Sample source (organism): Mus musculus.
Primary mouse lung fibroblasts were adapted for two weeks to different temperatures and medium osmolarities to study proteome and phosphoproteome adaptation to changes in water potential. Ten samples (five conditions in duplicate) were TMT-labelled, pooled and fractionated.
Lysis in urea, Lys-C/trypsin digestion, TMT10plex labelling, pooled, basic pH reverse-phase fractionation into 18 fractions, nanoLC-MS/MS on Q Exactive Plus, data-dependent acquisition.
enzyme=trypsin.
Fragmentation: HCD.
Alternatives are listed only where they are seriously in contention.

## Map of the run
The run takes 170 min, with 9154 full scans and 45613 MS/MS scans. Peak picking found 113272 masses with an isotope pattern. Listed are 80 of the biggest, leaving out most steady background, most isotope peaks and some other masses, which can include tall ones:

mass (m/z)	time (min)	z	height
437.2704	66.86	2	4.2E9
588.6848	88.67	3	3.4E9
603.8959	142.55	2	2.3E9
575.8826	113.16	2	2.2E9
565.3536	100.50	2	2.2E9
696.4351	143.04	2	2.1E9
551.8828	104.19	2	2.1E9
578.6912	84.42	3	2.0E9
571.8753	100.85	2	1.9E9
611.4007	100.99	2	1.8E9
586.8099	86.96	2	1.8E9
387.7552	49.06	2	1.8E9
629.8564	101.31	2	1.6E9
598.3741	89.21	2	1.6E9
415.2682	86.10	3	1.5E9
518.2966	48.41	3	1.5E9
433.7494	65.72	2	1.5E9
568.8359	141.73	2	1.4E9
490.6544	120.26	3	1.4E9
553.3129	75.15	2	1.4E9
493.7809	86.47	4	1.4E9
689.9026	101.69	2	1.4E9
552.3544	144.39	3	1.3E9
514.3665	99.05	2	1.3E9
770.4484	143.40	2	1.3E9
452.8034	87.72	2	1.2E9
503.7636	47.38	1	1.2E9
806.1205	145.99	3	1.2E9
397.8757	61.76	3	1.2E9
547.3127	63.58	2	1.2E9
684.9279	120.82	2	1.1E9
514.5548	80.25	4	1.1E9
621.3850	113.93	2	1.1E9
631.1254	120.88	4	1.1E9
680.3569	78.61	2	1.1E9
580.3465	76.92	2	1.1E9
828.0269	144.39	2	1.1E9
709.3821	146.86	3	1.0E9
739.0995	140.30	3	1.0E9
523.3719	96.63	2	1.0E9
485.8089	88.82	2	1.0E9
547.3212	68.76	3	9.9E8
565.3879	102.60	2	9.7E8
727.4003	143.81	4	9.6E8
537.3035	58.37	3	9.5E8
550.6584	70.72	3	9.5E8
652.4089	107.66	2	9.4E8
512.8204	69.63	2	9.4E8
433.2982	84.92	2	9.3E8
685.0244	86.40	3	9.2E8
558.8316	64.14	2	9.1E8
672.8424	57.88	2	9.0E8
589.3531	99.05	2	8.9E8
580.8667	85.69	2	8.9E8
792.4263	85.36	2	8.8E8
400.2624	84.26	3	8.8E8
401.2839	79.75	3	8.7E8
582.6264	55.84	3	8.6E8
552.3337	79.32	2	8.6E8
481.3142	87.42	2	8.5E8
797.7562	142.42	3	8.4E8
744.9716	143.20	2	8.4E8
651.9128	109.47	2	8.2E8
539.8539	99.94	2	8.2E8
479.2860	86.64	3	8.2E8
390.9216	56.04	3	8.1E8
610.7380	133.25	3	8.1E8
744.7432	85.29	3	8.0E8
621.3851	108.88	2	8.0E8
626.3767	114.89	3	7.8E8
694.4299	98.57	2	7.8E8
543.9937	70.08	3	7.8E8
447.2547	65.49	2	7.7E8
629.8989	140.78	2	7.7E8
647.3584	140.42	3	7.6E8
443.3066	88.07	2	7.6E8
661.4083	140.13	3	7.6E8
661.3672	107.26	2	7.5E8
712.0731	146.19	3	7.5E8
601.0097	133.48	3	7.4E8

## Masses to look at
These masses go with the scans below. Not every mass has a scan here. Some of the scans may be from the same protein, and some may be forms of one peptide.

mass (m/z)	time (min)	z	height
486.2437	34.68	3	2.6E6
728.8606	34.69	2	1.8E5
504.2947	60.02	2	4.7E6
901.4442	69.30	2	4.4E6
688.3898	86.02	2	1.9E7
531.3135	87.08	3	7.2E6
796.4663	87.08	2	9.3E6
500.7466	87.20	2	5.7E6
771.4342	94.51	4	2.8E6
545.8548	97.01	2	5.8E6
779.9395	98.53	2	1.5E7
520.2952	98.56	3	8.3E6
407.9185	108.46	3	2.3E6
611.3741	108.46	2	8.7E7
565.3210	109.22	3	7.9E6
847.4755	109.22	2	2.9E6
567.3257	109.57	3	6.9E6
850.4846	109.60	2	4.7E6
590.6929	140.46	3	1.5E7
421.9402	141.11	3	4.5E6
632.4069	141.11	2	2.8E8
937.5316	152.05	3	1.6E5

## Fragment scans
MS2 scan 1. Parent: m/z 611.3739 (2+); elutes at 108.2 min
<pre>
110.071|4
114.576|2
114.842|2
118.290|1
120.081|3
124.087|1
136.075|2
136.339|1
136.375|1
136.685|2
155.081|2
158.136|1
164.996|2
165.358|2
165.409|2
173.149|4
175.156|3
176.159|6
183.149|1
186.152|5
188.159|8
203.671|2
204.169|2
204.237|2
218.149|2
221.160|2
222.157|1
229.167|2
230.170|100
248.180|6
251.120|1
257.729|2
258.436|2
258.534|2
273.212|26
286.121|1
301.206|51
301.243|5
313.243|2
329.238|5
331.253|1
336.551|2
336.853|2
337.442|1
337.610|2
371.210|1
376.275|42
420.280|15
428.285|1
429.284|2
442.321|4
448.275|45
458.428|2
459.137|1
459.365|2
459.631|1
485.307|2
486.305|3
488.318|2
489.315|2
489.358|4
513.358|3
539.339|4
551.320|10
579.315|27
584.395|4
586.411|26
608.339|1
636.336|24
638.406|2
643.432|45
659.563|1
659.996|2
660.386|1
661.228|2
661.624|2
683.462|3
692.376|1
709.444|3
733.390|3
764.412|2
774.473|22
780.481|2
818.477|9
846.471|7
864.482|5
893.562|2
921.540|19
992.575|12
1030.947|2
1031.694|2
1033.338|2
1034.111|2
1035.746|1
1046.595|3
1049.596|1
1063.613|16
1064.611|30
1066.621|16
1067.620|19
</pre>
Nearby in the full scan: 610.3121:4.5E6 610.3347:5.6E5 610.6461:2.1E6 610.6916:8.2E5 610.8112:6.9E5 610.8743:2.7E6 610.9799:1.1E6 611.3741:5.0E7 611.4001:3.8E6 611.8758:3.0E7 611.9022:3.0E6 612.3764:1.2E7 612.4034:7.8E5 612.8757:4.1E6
Peptide call: [+229.1629]-AFMGPLK[+229.1629]
Certainty: 99%
Could also be: n/a
Protein: Large ribosomal subunit protein uL3 (Rpl3, P27659)
Interpreted peaks: intact tag 230.170 | b1 301.206 | b2 448.275 | y4 643.432 | y1 376.275 | b3 579.315 | a1 273.212 | y3 586.411 | b4 636.336 | y5 774.473 | y6 921.540 | a2 420.280 | a3 551.320 | a6 818.477 | b6 846.471 | y2 489.358 | imm F 120.081 | b5 733.390 | int(GP) 155.081 | a4 608.339 | int(MGP) 286.121

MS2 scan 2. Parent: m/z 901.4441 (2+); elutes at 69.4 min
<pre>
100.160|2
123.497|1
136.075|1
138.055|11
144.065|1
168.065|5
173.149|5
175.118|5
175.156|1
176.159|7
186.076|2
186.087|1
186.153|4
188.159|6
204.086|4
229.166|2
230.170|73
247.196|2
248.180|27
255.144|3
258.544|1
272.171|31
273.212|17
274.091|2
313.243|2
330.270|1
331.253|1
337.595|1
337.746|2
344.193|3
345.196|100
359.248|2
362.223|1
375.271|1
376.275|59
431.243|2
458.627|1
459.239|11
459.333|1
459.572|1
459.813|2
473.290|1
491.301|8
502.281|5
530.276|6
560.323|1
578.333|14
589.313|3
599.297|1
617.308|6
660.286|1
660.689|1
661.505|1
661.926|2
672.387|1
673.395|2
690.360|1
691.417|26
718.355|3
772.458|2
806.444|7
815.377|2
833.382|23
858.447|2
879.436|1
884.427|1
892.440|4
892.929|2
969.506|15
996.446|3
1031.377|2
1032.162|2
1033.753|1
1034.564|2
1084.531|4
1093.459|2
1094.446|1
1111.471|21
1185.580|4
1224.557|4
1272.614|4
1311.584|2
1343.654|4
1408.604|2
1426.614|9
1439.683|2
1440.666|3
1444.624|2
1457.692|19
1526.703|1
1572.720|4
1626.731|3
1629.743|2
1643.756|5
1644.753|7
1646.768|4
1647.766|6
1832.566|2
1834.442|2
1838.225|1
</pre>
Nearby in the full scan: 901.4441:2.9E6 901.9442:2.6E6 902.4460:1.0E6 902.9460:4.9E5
Peptide call: [+229.1629]-N[+0.9840]NASTDYDLSDK[+229.1629]
Certainty: 99%
Could also be: n/a
Protein: Large ribosomal subunit protein uL3 (Rpl3, P27659)
Interpreted peaks: b1 345.196 | intact tag 230.170 | y1 376.275 | y4 691.417 | b6 833.382 | b8 1111.471 | y11 1457.692 | y6 969.506 | y3 578.333 | b2 459.239 | b11 1426.614 | y2 491.301 | y5 806.444 | b3 530.276 | b4 617.308 | a3 502.281 | y10 1343.654 | y9 1272.614 | y8 1185.580 | b9 1224.557 | precursor-H2O²⁺ 892.440 | y7 1084.531 | a4 589.313 | b5 718.355 | b7 996.446 | y11-NH3 1440.666 | precursor-NH3²⁺ 892.929 | y11-H2O 1439.683 | b6-H2O 815.377 | b11-H2O 1408.604 | a2 431.243 | b8-H2O 1093.459 | b10 1311.584 | y1-NH3 359.248 | b4-H2O 599.297 | a5 690.360 | imm Y 136.075 | b8-NH3 1094.446 | int(NA) 186.087 | y3-H2O 560.323 | y2-H2O 473.290

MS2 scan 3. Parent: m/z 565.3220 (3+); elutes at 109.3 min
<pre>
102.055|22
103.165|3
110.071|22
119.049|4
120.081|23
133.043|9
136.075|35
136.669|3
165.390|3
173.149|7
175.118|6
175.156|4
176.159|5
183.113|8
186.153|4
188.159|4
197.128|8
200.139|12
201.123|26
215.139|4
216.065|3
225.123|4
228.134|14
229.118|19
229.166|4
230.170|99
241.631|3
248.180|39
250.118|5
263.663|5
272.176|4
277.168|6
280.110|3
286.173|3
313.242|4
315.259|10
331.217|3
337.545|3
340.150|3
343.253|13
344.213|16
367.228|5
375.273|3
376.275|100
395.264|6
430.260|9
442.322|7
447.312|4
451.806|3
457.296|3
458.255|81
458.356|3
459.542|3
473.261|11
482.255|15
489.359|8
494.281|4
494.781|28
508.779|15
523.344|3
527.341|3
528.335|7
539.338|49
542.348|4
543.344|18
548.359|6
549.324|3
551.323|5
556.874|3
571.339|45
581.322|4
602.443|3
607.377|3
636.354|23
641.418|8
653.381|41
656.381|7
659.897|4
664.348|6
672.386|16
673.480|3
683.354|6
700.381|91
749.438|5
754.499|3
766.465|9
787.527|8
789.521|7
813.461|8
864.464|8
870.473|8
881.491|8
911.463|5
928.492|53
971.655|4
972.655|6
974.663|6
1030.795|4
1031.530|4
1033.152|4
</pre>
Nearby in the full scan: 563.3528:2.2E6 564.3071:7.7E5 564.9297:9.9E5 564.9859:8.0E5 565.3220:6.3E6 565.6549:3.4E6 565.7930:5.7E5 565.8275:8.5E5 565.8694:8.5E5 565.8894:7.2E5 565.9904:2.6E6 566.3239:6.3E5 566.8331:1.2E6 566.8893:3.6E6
Peptide call: [+229.1629]-NNLEIDLNYK[+229.1629]
Certainty: 99%
Could also be: n/a
Protein: Rho-associated protein kinase 1 (Rock1, P70335)
Interpreted peaks: y1 376.275 | intact tag 230.170 | b4 700.381 | b2 458.255 | b6 928.492 | y2 539.338 | b3 571.339 | y3 653.381 | imm Y 136.075 | int(ID-CO) 201.123 | y3-NH3 636.354 | imm E 102.055 | int(ID) 229.118 | a3 543.344 | a4 672.386 | b1 344.213 | int(NL) 228.134 | int(NL-CO) 200.139 | a2 430.260 | y4 766.465 | y5-NH3 864.464 | y5 881.491 | b5 813.461 | b4-NH3 683.354 | b6-NH3 911.463 | y4-NH3 749.438

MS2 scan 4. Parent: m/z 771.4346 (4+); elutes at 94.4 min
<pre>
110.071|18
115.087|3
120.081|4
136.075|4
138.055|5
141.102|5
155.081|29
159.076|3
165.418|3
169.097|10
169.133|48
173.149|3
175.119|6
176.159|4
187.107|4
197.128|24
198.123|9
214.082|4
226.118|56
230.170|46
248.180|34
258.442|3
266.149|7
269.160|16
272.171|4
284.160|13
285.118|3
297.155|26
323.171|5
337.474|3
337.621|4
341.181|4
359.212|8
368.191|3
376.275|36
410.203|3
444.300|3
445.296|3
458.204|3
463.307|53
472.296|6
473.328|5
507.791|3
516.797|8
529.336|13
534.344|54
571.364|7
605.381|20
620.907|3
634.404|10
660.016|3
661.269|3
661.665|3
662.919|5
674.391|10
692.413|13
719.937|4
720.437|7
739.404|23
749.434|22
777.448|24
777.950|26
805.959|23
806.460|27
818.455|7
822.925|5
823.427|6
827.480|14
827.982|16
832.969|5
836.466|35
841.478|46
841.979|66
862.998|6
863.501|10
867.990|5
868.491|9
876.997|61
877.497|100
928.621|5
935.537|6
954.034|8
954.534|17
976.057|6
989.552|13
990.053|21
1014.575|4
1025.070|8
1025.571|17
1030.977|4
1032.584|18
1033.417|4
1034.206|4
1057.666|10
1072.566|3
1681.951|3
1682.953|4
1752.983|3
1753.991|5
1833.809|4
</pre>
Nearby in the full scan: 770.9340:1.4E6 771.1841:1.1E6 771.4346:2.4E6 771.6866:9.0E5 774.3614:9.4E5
Peptide call: [+229.1629]-ELVK[+229.1629]EPLGNDGAAPGAAPVSGSAASK[+229.1629] via the M+2 peak
Certainty: 99%
Could also be: n/a
Protein: Vacuolar protein sorting-associated protein 11 homolog (Vps11, Q91W86)
Interpreted peaks: b13²⁺ M+1 877.497 | b12²⁺ M+1 841.979 | b13²⁺ 876.997 | int(APG) 226.118 | y3 534.344 | y2 463.307 | int(PV-CO) 169.133 | intact tag 230.170 | b12²⁺ 841.478 | y1 376.275 | y7 836.466 | int(PG) 155.081 | b11²⁺ M+1 806.460 | b10²⁺ M+1 777.950 | int(GAAP) 297.155 | int(PV) 197.128 | b10²⁺ 777.448 | b11²⁺ 805.959 | y6 749.434 | b16²⁺ M+1 990.053 | y4 605.381 | y9 1032.584 | b17²⁺ M+1 1025.571 | b15²⁺ M+1 954.534 | b5²⁺ 529.336 | int(PVS) 284.160 | y5 692.413 | b16²⁺ 989.552 | b7²⁺ 634.404 | b5 1057.666 | int(AP) 169.097 | b13-NH3²⁺ 868.491 | b15²⁺ 954.034 | b1 359.212 | y9²⁺ 516.797 | b17²⁺ 1025.070 | y7-H2O 818.455 | b3 571.364 | int(PVS-H2O) 266.149 | b9²⁺ M+1 720.437 | y8 935.537 | b2 472.296 | b13 M+1 1753.991 | b12-NH3²⁺ 832.969 | b8²⁺ 662.919 | b4 928.621 | b13-H2O²⁺ 867.990 | int(AP-CO) 141.102 | b9²⁺ 719.937 | y9-H2O 1014.575 | int(PVSG) 341.181 | b12 M+1 1682.953 | int(VS) 187.107 | int(SA) 159.076 | y9-H2O²⁺ 507.791 | b13 1752.983 | b12 1681.951 | a2 444.300 | y2-H2O 445.296

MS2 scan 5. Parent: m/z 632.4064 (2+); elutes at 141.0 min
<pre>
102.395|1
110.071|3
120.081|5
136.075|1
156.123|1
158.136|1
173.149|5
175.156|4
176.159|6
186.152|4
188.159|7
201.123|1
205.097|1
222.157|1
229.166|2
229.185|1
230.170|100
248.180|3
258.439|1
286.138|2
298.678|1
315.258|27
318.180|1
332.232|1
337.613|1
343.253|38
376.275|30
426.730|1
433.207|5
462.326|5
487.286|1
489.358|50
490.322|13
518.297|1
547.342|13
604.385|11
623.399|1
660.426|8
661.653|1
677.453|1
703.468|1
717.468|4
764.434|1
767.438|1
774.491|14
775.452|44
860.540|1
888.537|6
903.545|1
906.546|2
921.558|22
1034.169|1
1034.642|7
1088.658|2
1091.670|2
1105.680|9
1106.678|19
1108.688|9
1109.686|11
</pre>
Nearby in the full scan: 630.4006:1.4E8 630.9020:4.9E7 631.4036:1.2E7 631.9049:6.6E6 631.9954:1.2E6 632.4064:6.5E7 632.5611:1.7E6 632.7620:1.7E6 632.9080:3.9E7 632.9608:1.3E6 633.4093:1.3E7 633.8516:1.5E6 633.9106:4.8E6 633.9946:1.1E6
Peptide call: [+229.1629]-LFGLDIK[+229.1629]
Certainty: 50%
Could also be: [+229.1629]-IFGLDLK[+229.1629], probability 50%
Protein: Mitochondrial amidoxime reducing component 2 (Mtarc2, Q922Q1) (or a close relative)
Interpreted peaks for the leading candidate: intact tag 230.170 | y2 489.358 | b5 775.452 | b1 343.253 | y1 376.275 | a1 315.258 | y6 921.558 | y5 774.491 | b3 547.342 | b2 490.322 | y3 604.385 | b4 660.426 | b6 888.537 | a2 462.326 | int(FGLD) 433.207 | imm F 120.081 | y4 717.468 | int(GLD) 286.138 | int(FGL) 318.180 | precursor-H2O²⁺ 623.399 | a6 860.540 | int(FG) 205.097 | y6-H2O 903.545

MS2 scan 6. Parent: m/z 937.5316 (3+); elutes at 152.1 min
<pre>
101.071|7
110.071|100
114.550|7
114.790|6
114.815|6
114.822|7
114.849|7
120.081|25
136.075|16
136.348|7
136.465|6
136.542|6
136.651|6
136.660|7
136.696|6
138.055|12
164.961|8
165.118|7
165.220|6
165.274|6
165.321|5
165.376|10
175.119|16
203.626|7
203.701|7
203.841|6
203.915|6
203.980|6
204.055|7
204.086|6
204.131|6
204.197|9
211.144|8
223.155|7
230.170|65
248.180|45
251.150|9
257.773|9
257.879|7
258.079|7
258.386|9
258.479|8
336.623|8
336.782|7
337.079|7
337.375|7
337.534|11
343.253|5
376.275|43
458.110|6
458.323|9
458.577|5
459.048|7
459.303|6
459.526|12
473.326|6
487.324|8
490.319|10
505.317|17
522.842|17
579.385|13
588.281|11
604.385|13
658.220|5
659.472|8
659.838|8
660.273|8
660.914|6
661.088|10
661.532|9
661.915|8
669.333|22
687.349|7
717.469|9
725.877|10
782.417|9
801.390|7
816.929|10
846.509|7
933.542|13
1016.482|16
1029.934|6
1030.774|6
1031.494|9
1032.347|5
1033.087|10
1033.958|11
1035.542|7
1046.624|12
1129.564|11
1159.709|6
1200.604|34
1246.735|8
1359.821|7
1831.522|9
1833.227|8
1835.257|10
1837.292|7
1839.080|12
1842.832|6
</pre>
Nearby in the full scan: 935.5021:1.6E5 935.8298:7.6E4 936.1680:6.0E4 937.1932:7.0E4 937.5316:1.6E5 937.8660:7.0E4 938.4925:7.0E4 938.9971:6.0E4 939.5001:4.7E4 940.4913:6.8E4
Peptide call: [+229.1629]-NEDVNTNLAHLLSILSELVEK[+229.1629] via the M+1 peak
Certainty: 99%
Could also be: n/a
Protein: Ras GTPase-activating protein 1 (Rasa1, E9PYG6)
Interpreted peaks: imm H 110.071 | intact tag 230.170 | y1 376.275 | b9 1200.604 | b10²⁺ 669.333 | y2 505.317 | b7 1016.482 | y6 933.542 | y3 604.385 | y7 1046.624 | b8 1129.564 | b3 588.281 | b13-H2O²⁺ 816.929 | b11²⁺ 725.877 | y4 717.469 | b12²⁺ 782.417 | y9 1246.735 | y10 1359.821 | b4 687.349 | b5 801.390 | y5 846.509 | y8 1159.709

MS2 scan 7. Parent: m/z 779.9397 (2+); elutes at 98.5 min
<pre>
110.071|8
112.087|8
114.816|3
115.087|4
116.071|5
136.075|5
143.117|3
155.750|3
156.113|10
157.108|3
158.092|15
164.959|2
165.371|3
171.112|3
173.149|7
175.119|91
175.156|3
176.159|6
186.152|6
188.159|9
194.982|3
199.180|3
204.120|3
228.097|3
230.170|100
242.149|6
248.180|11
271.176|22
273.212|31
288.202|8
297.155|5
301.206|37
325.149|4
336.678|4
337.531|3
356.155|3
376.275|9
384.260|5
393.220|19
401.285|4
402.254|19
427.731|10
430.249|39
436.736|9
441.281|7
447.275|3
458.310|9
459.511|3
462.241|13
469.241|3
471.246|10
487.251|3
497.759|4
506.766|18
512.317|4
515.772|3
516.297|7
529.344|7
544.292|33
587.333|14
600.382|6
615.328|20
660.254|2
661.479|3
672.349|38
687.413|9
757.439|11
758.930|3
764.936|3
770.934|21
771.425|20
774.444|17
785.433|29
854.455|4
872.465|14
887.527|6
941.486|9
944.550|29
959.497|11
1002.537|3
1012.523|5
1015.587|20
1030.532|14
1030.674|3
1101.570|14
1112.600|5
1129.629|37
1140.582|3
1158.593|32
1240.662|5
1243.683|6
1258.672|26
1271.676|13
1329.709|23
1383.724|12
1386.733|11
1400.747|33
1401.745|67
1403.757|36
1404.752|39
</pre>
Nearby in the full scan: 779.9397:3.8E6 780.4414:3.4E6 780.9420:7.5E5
Peptide call: [+229.1629]-AENAGLSSAAGLLR
Certainty: 99%
Could also be: n/a
Protein: Transcription factor JunB (Junb, P09450)
Interpreted peaks: intact tag 230.170 | y1 175.119 | b2 430.249 | b5 672.349 | b1 301.206 | y12 1129.629 | b3 544.292 | b11 1158.593 | a1 273.212 | b6 785.433 | y10 944.550 | y13 1258.672 | y2-NH3 271.176 | precursor-H2O²⁺ 770.934 | y11 1015.587 | b4 615.328 | precursor-NH3²⁺ 771.425 | a2 402.254 | y8 774.444 | y1-NH3 158.092 | b9 1030.532 | b7 872.465 | b10 1101.570 | a4 587.333 | b12 1271.676 | b8 959.497 | a6 757.439 | b8-H2O 941.486 | y7 687.413 | y4 458.310 | imm R-NH3 112.087 | y2 288.202 | y4-NH3 441.281 | y5 529.344 | a3 516.297 | y6 600.382 | y9 887.527 | a12 1243.683 | int(AGL) 242.149 | y12-NH3 1112.600 | y13-H2O 1240.662 | y3-NH3 384.260 | b9-H2O 1012.523 | y5-NH3 512.317 | y3 401.285 | b7-H2O 854.455 | int(GL) 171.112 | a9 1002.537 | b11-H2O 1140.582 | y1-H2O 157.108 | int(GL-CO) 143.117

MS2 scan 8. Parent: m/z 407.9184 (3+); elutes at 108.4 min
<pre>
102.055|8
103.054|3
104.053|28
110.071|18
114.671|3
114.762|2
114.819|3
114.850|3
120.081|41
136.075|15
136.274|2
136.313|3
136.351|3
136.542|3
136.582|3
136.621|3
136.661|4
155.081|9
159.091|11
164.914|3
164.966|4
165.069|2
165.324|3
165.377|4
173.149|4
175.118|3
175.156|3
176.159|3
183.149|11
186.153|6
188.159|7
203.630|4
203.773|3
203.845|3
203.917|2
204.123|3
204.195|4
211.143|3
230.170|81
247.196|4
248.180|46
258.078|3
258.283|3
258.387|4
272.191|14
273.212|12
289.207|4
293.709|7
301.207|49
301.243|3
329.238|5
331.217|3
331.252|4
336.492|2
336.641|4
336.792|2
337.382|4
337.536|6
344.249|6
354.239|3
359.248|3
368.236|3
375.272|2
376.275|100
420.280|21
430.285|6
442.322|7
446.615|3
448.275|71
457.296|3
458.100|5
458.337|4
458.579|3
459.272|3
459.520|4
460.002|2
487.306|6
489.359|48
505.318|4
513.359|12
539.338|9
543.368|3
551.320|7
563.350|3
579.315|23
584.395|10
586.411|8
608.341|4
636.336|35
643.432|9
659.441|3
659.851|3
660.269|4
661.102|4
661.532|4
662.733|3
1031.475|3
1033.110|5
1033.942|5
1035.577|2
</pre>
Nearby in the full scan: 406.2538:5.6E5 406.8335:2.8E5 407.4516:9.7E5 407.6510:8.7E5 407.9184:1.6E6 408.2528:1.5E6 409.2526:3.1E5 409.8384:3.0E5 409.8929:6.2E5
Same neutral mass as scan 1, in a different charge state and at about the same time. The peaks in common include that scan's b1, b2, b3, b4, y1, y2, y3 and y4.
Peptide call: [+229.1629]-AFMGPLK[+229.1629]
Certainty: 98%
Could also be: n/a
Protein: Large ribosomal subunit protein uL3 (Rpl3, P27659)
Interpreted peaks: y1 376.275 | intact tag 230.170 | b2 448.275 | b1 301.207 | y2 489.359 | imm F 120.081 | b4 636.336 | imm M 104.053 | b3 579.315 | a2 420.280 | a1 273.212 | int(PL-CO) 183.149 | y4 643.432 | int(GP) 155.081 | y3 586.411 | y3²⁺ 293.709 | a3 551.320 | a4 608.341 | y1-NH3 359.248 | int(PL) 211.143

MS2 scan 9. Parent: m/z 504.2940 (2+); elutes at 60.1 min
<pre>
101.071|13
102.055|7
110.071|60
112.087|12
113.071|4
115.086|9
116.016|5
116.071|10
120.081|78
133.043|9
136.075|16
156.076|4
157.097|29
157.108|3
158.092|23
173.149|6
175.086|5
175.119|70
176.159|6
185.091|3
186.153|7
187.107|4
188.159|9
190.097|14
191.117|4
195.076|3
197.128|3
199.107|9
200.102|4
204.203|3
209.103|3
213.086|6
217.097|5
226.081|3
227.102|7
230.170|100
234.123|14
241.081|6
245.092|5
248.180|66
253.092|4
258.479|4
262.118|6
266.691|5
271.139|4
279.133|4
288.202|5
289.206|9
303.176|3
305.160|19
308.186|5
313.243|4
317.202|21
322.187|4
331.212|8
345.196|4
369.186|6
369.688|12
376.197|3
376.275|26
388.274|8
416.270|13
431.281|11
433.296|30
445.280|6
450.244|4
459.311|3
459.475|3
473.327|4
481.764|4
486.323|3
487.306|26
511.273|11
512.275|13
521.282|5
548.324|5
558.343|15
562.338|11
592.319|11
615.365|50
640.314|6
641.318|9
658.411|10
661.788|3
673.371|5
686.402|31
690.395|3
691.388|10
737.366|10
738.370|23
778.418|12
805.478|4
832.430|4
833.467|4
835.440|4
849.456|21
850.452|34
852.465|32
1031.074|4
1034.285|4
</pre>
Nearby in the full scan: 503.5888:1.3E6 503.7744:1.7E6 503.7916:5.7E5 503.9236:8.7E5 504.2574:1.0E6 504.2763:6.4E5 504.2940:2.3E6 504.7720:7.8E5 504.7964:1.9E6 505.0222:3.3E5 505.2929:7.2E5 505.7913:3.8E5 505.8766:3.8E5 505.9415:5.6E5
Peptide call: [+229.1629]-SVAAFQR
Certainty: 99%
Could also be: n/a
Protein: Anion exchange protein 3 (Slc4a3, P16283) (or a close relative)
Interpreted peaks: intact tag 230.170 | imm F 120.081 | y1 175.119 | b3 487.306 | y1-NH3 158.092 | b1 317.202 | b4 558.343 | b2 416.270 | imm Q 101.071 | imm R-NH3 112.087 | y5 592.319 | y6 691.388 | a1 289.206 | a2 388.274 | y4 521.282 | a6 805.478 | b6 833.467 | y3 450.244 | y1-H2O 157.108 | a3 459.311 | y2 303.176

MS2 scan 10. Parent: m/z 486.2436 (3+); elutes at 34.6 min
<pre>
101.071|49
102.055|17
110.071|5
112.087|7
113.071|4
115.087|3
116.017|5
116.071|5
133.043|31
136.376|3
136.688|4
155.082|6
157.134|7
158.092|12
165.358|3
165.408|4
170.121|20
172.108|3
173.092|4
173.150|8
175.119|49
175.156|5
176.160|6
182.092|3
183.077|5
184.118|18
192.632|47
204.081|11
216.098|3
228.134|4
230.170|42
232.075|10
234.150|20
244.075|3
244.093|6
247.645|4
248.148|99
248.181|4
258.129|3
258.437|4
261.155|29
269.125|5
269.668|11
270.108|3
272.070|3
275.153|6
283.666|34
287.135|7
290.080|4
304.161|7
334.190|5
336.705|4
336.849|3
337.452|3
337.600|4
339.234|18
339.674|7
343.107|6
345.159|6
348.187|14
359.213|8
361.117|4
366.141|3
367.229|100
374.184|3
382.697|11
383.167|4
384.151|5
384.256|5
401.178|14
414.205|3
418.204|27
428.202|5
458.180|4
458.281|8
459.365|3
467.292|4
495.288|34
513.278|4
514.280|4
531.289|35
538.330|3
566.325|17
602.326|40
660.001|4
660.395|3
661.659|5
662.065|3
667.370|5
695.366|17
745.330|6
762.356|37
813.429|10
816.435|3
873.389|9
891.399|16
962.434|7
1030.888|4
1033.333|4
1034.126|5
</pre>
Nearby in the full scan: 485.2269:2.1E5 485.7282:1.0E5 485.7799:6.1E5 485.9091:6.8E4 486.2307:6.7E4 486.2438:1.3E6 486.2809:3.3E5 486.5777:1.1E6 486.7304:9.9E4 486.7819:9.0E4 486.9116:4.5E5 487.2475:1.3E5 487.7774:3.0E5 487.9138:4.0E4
Peptide call: [+229.1629]-HQAEC[+57.0215]ALNER
Certainty: 99%
Could also be: n/a
Protein: Cytoplasmic protein NCK2 (Nck2, O55033)
Interpreted peaks: b1 367.229 | b2²⁺ 248.148 | y1 175.119 | imm Q 101.071 | intact tag 230.170 | y5 602.326 | y6 762.356 | y4 531.289 | b2 495.288 | b3²⁺ 283.666 | imm C(cam) 133.043 | y3 418.204 | b1²⁺ 184.118 | a1 339.234 | b3 566.325 | imm E 102.055 | b4 695.366 | y7 891.399 | b4²⁺ 348.187 | y3-NH3 401.178 | y1-NH3 158.092 | int(C[+57.0215]A-CO) 204.081 | int(C[+57.0215]A) 232.075 | y7-H2O 873.389 | b4-NH3²⁺ 339.674 | imm R-NH3 112.087 | y2-NH3 287.135 | y8 962.434 | y2 304.161 | b3-NH3²⁺ 275.153 | y6-NH3 745.330 | int(NE) 244.093 | int(AEC[+57.0215]-H2O) 343.107 | int(C[+57.0215]AL) 345.159 | imm H 110.071 | b5²⁺ 428.202 | a4 667.370 | a2 467.292 | y4-H2O 513.278 | int(EC[+57.0215]) 290.080 | int(LN) 228.134 | int(AEC[+57.0215]) 361.117 | int(EC[+57.0215]-H2O) 272.070 | int(NE-CO) 216.098 | a3 538.330

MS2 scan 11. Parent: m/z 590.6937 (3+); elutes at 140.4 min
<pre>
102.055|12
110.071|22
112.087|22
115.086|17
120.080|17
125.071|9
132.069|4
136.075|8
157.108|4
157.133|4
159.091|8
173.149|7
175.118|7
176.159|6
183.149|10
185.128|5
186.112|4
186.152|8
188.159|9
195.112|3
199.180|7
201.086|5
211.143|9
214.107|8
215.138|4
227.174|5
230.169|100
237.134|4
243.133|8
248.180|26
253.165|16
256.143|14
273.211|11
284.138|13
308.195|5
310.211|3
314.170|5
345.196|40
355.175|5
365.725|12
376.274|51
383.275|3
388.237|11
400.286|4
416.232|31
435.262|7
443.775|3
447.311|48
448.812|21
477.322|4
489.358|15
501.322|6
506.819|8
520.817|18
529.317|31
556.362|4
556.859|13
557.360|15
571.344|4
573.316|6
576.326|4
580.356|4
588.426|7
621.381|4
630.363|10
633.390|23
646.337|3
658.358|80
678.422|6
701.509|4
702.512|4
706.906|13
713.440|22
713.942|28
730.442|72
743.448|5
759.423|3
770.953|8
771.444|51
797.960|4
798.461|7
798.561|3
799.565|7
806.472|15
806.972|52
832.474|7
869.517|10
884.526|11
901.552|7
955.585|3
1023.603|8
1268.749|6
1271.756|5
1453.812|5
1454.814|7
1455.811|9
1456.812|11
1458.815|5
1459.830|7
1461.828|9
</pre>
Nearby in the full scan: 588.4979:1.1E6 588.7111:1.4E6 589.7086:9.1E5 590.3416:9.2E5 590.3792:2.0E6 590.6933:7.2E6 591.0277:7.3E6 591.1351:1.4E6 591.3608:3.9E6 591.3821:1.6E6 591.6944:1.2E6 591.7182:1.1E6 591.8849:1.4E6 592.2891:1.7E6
Peptide call: [+229.1629]-DALELLRPWAK[+229.1629]
Certainty: 99%
Could also be: n/a
Protein: Tetratricopeptide repeat protein 39B (Ttc39b, Q8BYY4)
Interpreted peaks: intact tag 230.169 | b4 658.358 | y4 730.442 | b5 771.444 | y1 376.274 | y2 447.311 | b1 345.196 | b3 529.317 | b2 416.232 | y10²⁺ M+1 713.942 | y3 633.390 | y10²⁺ 713.440 | imm R-NH3 112.087 | b7²⁺ 520.817 | y7²⁺ M+1 557.360 | int(PW-CO) 256.143 | int(PW) 284.138 | y7²⁺ 556.859 | imm E 102.055 | y4²⁺ 365.725 | b6 884.526 | a2 388.237 | a4 630.363 | y5-NH3 869.517 | imm W 159.091 | b7-NH3 1023.603 | int(LE) 243.133 | y5-NH3²⁺ 435.262 | int(LL-CO) 199.180 | a3 501.322 | int(PWA) 355.175 | int(ALE) 314.170 | int(LL) 227.174 | int(AL) 185.128 | a5 743.448 | int(AL-CO) 157.133 | int(LE-CO) 215.138 | y8²⁺ 621.381 | int(LLR) 383.275 | y5²⁺ 443.775

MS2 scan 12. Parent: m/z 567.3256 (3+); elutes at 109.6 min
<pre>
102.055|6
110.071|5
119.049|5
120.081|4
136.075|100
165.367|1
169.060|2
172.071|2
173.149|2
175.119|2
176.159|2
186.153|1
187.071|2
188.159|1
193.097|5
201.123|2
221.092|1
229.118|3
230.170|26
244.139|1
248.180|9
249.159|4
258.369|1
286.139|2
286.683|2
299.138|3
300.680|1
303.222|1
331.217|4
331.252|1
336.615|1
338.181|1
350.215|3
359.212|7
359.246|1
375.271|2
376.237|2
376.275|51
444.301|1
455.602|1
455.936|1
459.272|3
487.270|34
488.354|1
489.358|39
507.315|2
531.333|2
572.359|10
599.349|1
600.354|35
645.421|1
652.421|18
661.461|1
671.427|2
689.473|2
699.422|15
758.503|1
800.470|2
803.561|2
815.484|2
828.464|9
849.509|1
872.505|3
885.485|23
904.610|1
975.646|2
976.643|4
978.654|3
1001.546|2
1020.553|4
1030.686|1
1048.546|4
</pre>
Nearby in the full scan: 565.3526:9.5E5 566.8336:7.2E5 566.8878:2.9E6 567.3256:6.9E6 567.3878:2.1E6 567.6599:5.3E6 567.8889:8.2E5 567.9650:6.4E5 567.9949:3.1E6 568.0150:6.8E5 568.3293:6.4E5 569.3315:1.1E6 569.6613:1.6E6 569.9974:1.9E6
Peptide call: [+229.1629]-EQIVEGYYLK[+229.1629]
Certainty: 99%
Could also be: n/a
Protein: Ras GTPase-activating protein 1 (Rasa1, E9PYG6)
Interpreted peaks: imm Y 136.075 | y1 376.275 | y2 489.358 | b3 600.354 | b2 487.270 | intact tag 230.170 | b6 885.485 | y3 652.421 | b4 699.422 | a3 572.359 | b5 828.464 | b1 359.212 | imm E 102.055 | int(GY-CO) 193.097 | a7 1020.553 | a1 331.217 | b7 1048.546 | y5 872.505 | a2 459.272 | int(VE) 229.118 | a5 800.470 | y4 815.484 | y6 1001.546 | int(VEG) 286.139 | int(EG-H2O) 169.060 | a4 671.427 | int(EG) 187.071 | int(VE-CO) 201.123 | int(GY) 221.092 | y1-NH3 359.246

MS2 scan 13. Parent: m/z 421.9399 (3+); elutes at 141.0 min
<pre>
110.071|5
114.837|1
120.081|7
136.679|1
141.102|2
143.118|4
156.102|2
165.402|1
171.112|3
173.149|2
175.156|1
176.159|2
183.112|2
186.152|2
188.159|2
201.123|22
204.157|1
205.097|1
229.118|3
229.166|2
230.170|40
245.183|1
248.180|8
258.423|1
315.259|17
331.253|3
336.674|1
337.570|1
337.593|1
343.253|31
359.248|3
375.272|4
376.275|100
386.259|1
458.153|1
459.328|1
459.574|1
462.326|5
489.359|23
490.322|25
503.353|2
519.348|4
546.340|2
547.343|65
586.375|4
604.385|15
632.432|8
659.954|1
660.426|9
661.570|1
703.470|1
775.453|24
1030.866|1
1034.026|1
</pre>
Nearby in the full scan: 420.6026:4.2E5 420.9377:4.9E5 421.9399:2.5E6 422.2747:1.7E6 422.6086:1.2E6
Peptide call: [+229.1629]-LFGLDIK[+229.1629]
Certainty: 50%
Could also be: [+229.1629]-IFGLDLK[+229.1629], probability 50%
Protein: Mitochondrial amidoxime reducing component 2 (Mtarc2, Q922Q1) (or a close relative)
Interpreted peaks for the leading candidate: y1 376.275 | b3 547.343 | intact tag 230.170 | b1 343.253 | b2 490.322 | b5 775.453 | y2 489.359 | int(LD-CO) 201.123 | a1 315.259 | y3 604.385 | b4 660.426 | a4 632.432 | imm F 120.081 | a2 462.326 | int(GL-CO) 143.118 | a3 519.348 | y3-H2O 586.375 | int(GL) 171.112 | y1-NH3 359.248 | int(LD) 229.118 | y2²⁺ 245.183 | int(FG) 205.097

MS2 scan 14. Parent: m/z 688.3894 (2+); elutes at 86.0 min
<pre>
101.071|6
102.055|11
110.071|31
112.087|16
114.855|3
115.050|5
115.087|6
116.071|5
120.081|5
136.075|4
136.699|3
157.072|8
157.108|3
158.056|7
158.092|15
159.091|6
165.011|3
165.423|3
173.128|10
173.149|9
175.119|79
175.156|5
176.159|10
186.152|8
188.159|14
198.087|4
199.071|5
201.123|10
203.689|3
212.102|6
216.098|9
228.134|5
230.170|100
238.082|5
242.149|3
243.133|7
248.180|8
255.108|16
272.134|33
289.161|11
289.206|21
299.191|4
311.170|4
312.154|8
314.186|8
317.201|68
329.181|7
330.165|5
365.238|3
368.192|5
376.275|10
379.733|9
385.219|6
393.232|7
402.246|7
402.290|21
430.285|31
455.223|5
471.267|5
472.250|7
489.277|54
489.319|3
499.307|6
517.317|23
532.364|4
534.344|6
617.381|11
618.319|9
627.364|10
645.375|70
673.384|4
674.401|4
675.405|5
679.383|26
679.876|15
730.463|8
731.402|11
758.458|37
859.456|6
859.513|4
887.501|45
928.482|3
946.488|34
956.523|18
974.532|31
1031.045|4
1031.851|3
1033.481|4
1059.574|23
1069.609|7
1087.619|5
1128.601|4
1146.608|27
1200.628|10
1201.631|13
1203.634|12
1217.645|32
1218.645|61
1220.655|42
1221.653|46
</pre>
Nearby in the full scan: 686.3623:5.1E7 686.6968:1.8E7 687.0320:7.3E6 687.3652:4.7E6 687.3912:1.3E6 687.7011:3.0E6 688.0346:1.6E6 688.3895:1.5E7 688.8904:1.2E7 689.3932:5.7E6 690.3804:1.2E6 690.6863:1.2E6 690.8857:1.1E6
Peptide call: [+229.1629]-SISQLESLNR
Certainty: 99%
Could also be: n/a
Protein: Rho-associated protein kinase 1 (Rock1, P70335)
Interpreted peaks: intact tag 230.170 | y1 175.119 | b4 645.375 | b1 317.201 | y4 489.277 | b6 887.501 | b5 758.458 | y8 946.488 | y2-NH3 272.134 | b7 974.532 | b2 430.285 | precursor-H2O²⁺ 679.383 | y9 1059.574 | b3 517.317 | a1 289.206 | a2 402.290 | b7-H2O 956.523 | imm R-NH3 112.087 | y1-NH3 158.092 | precursor-NH3²⁺ 679.876 | a4 617.381 | imm E 102.055 | y6 731.402 | y2 289.161 | int(IS-CO) 173.128 | b4-H2O 627.364 | int(IS) 201.123 | y5 618.319 | int(SQ) 216.098 | a5 730.463 | int(LES-H2O) 312.154 | y3 402.246 | int(LE) 243.133 | b8-H2O 1069.609 | int(ISQ) 329.181 | y4-NH3 472.250 | y3-NH3 385.219 | imm Q 101.071 | y7 859.456 | b3-H2O 499.307 | b8 1087.619 | int(LES) 330.165 | int(LN) 228.134 | y4-H2O 471.267 | int(SQ-H2O) 198.087 | int(ISQ-H2O) 311.170 | int(QL) 242.149 | y8-H2O 928.482 | a3 489.319 | y1-H2O 157.108

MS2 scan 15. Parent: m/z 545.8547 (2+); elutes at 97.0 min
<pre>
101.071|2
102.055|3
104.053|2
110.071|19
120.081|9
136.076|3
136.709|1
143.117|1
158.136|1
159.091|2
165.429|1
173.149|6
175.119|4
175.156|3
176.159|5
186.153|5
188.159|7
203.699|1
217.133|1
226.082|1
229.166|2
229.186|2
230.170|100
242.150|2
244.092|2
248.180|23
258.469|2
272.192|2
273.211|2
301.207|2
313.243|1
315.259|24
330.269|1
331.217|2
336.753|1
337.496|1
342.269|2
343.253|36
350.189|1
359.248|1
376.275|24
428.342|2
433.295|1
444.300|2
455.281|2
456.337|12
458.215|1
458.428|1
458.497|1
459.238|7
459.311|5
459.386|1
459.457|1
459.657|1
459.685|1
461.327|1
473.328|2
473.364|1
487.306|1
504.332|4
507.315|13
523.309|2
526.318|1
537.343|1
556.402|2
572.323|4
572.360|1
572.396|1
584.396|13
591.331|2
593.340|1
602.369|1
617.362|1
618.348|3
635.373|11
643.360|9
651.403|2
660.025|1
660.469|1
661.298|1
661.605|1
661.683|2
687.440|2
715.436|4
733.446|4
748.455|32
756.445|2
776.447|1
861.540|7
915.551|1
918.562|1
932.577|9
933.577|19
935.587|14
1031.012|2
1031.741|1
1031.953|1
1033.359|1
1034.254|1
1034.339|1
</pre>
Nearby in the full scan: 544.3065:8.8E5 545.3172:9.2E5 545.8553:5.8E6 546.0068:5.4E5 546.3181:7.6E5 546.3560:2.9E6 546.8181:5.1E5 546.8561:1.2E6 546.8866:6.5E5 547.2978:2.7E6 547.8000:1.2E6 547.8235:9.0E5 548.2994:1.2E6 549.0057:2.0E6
Peptide call: unassigned

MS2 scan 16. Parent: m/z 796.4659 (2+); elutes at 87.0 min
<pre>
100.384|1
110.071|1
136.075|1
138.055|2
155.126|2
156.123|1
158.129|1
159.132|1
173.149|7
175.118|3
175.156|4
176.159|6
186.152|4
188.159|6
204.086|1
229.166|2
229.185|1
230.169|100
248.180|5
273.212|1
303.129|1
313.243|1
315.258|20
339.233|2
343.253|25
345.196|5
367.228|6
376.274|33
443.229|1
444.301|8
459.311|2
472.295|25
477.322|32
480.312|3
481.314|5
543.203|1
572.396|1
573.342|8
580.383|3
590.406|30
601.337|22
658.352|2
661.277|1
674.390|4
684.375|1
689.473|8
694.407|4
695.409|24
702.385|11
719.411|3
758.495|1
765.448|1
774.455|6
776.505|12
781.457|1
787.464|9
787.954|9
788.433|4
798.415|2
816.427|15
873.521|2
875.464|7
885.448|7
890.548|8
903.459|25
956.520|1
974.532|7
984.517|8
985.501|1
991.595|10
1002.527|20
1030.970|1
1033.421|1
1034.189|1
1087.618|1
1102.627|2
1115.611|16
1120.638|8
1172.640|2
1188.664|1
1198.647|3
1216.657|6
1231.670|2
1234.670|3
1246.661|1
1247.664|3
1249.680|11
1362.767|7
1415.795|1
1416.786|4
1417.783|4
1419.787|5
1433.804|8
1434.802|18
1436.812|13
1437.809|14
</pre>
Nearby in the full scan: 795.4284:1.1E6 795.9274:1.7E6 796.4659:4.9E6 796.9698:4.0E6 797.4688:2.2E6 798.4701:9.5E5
Peptide call: [+229.1629]-LEETNSVLTK[+229.1629]
Certainty: 99%
Could also be: n/a
Protein: Rho-associated protein kinase 1 (Rock1, P70335)
Interpreted peaks: intact tag 230.169 | y1 376.274 | y2 477.322 | y3 590.406 | b2 472.295 | b6 903.459 | b1 343.253 | b3 601.337 | b7 1002.527 | a1 315.258 | b8 1115.611 | b5 816.427 | y5 776.505 | y9 1249.680 | b4 702.385 | y7 991.595 | precursor-H2O²⁺ 787.464 | precursor-NH3²⁺ 787.954 | y6 890.548 | a3 573.342 | b7-H2O 984.517 | y4 689.473 | a2 444.301 | y8 1120.638 | a7 974.532 | a6 875.464 | b6-H2O 885.448 | b9 1216.657 | a4 674.390 | a5 788.433 | b9-H2O 1198.647 | y9-H2O 1231.670 | y2-H2O 459.311 | y6-NH3 873.521 | b5-H2O 798.415 | y8-H2O 1102.627 | b7-NH3 985.501 | a8 1087.618 | b4-H2O 684.375 | int(TNS) 303.129 | y5-H2O 758.495 | y3-H2O 572.396 | a9 1188.664

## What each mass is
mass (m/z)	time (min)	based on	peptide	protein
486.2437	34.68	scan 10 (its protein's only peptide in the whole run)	[+229.1629]-HQAEC[+57.0215]ALNER	Nck2 (rests on one peptide)
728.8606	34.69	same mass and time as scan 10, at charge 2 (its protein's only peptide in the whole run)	[+229.1629]-HQAEC[+57.0215]ALNER	Nck2 (rests on one peptide)
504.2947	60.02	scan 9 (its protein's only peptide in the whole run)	[+229.1629]-SVAAFQR	Slc4a3 (or a close relative) (rests on one peptide)
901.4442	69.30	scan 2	[+229.1629]-N[+0.9840]NASTDYDLSDK[+229.1629]	Rpl3
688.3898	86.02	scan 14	[+229.1629]-SISQLESLNR	Rock1
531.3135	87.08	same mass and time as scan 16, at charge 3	[+229.1629]-LEETNSVLTK[+229.1629]	Rock1
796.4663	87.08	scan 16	[+229.1629]-LEETNSVLTK[+229.1629]	Rock1
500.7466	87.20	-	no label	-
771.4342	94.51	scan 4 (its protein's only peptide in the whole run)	[+229.1629]-ELVK[+229.1629]EPLGNDGAAPGAAPVSGSAASK[+229.1629] via the M+2 peak	Vps11 (rests on one peptide)
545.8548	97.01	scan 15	no label	-
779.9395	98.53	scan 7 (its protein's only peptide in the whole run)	[+229.1629]-AENAGLSSAAGLLR	Junb (rests on one peptide)
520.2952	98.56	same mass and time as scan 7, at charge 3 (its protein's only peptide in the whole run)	[+229.1629]-AENAGLSSAAGLLR	Junb (rests on one peptide)
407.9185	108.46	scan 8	[+229.1629]-AFMGPLK[+229.1629]	Rpl3
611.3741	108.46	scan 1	[+229.1629]-AFMGPLK[+229.1629]	Rpl3
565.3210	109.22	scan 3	[+229.1629]-NNLEIDLNYK[+229.1629]	Rock1
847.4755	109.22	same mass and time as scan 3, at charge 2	[+229.1629]-NNLEIDLNYK[+229.1629]	Rock1
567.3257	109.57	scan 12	[+229.1629]-EQIVEGYYLK[+229.1629]	Rasa1
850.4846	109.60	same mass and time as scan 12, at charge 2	[+229.1629]-EQIVEGYYLK[+229.1629]	Rasa1
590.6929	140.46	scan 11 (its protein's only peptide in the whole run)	[+229.1629]-DALELLRPWAK[+229.1629]	Ttc39b (rests on one peptide)
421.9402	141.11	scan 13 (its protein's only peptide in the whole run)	[+229.1629]-LFGLDIK[+229.1629] (I or L uncertain)	Mtarc2 (or a close relative) (rests on one peptide)
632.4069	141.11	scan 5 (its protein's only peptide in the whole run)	[+229.1629]-LFGLDIK[+229.1629] (I or L uncertain)	Mtarc2 (or a close relative) (rests on one peptide)
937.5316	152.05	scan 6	[+229.1629]-NEDVNTNLAHLLSILSELVEK[+229.1629] via the M+1 peak	Rasa1

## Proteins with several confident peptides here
- Scans 1, 2 and 8: 2 peptides of Large ribosomal subunit protein uL3 (Rpl3, P27659). These scans cover residues 301-312 and 387-393 of its 403 residues.
- Scans 3, 14 and 16: 3 peptides of Rho-associated protein kinase 1 (Rock1, P70335). These scans cover residues 574-583, 667-676 and 941-950 of its 1354 residues.
- Scans 6 and 12: 2 peptides of Ras GTPase-activating protein 1 (Rasa1, E9PYG6). These scans cover residues 420-429 and 829-849 of its 1038 residues.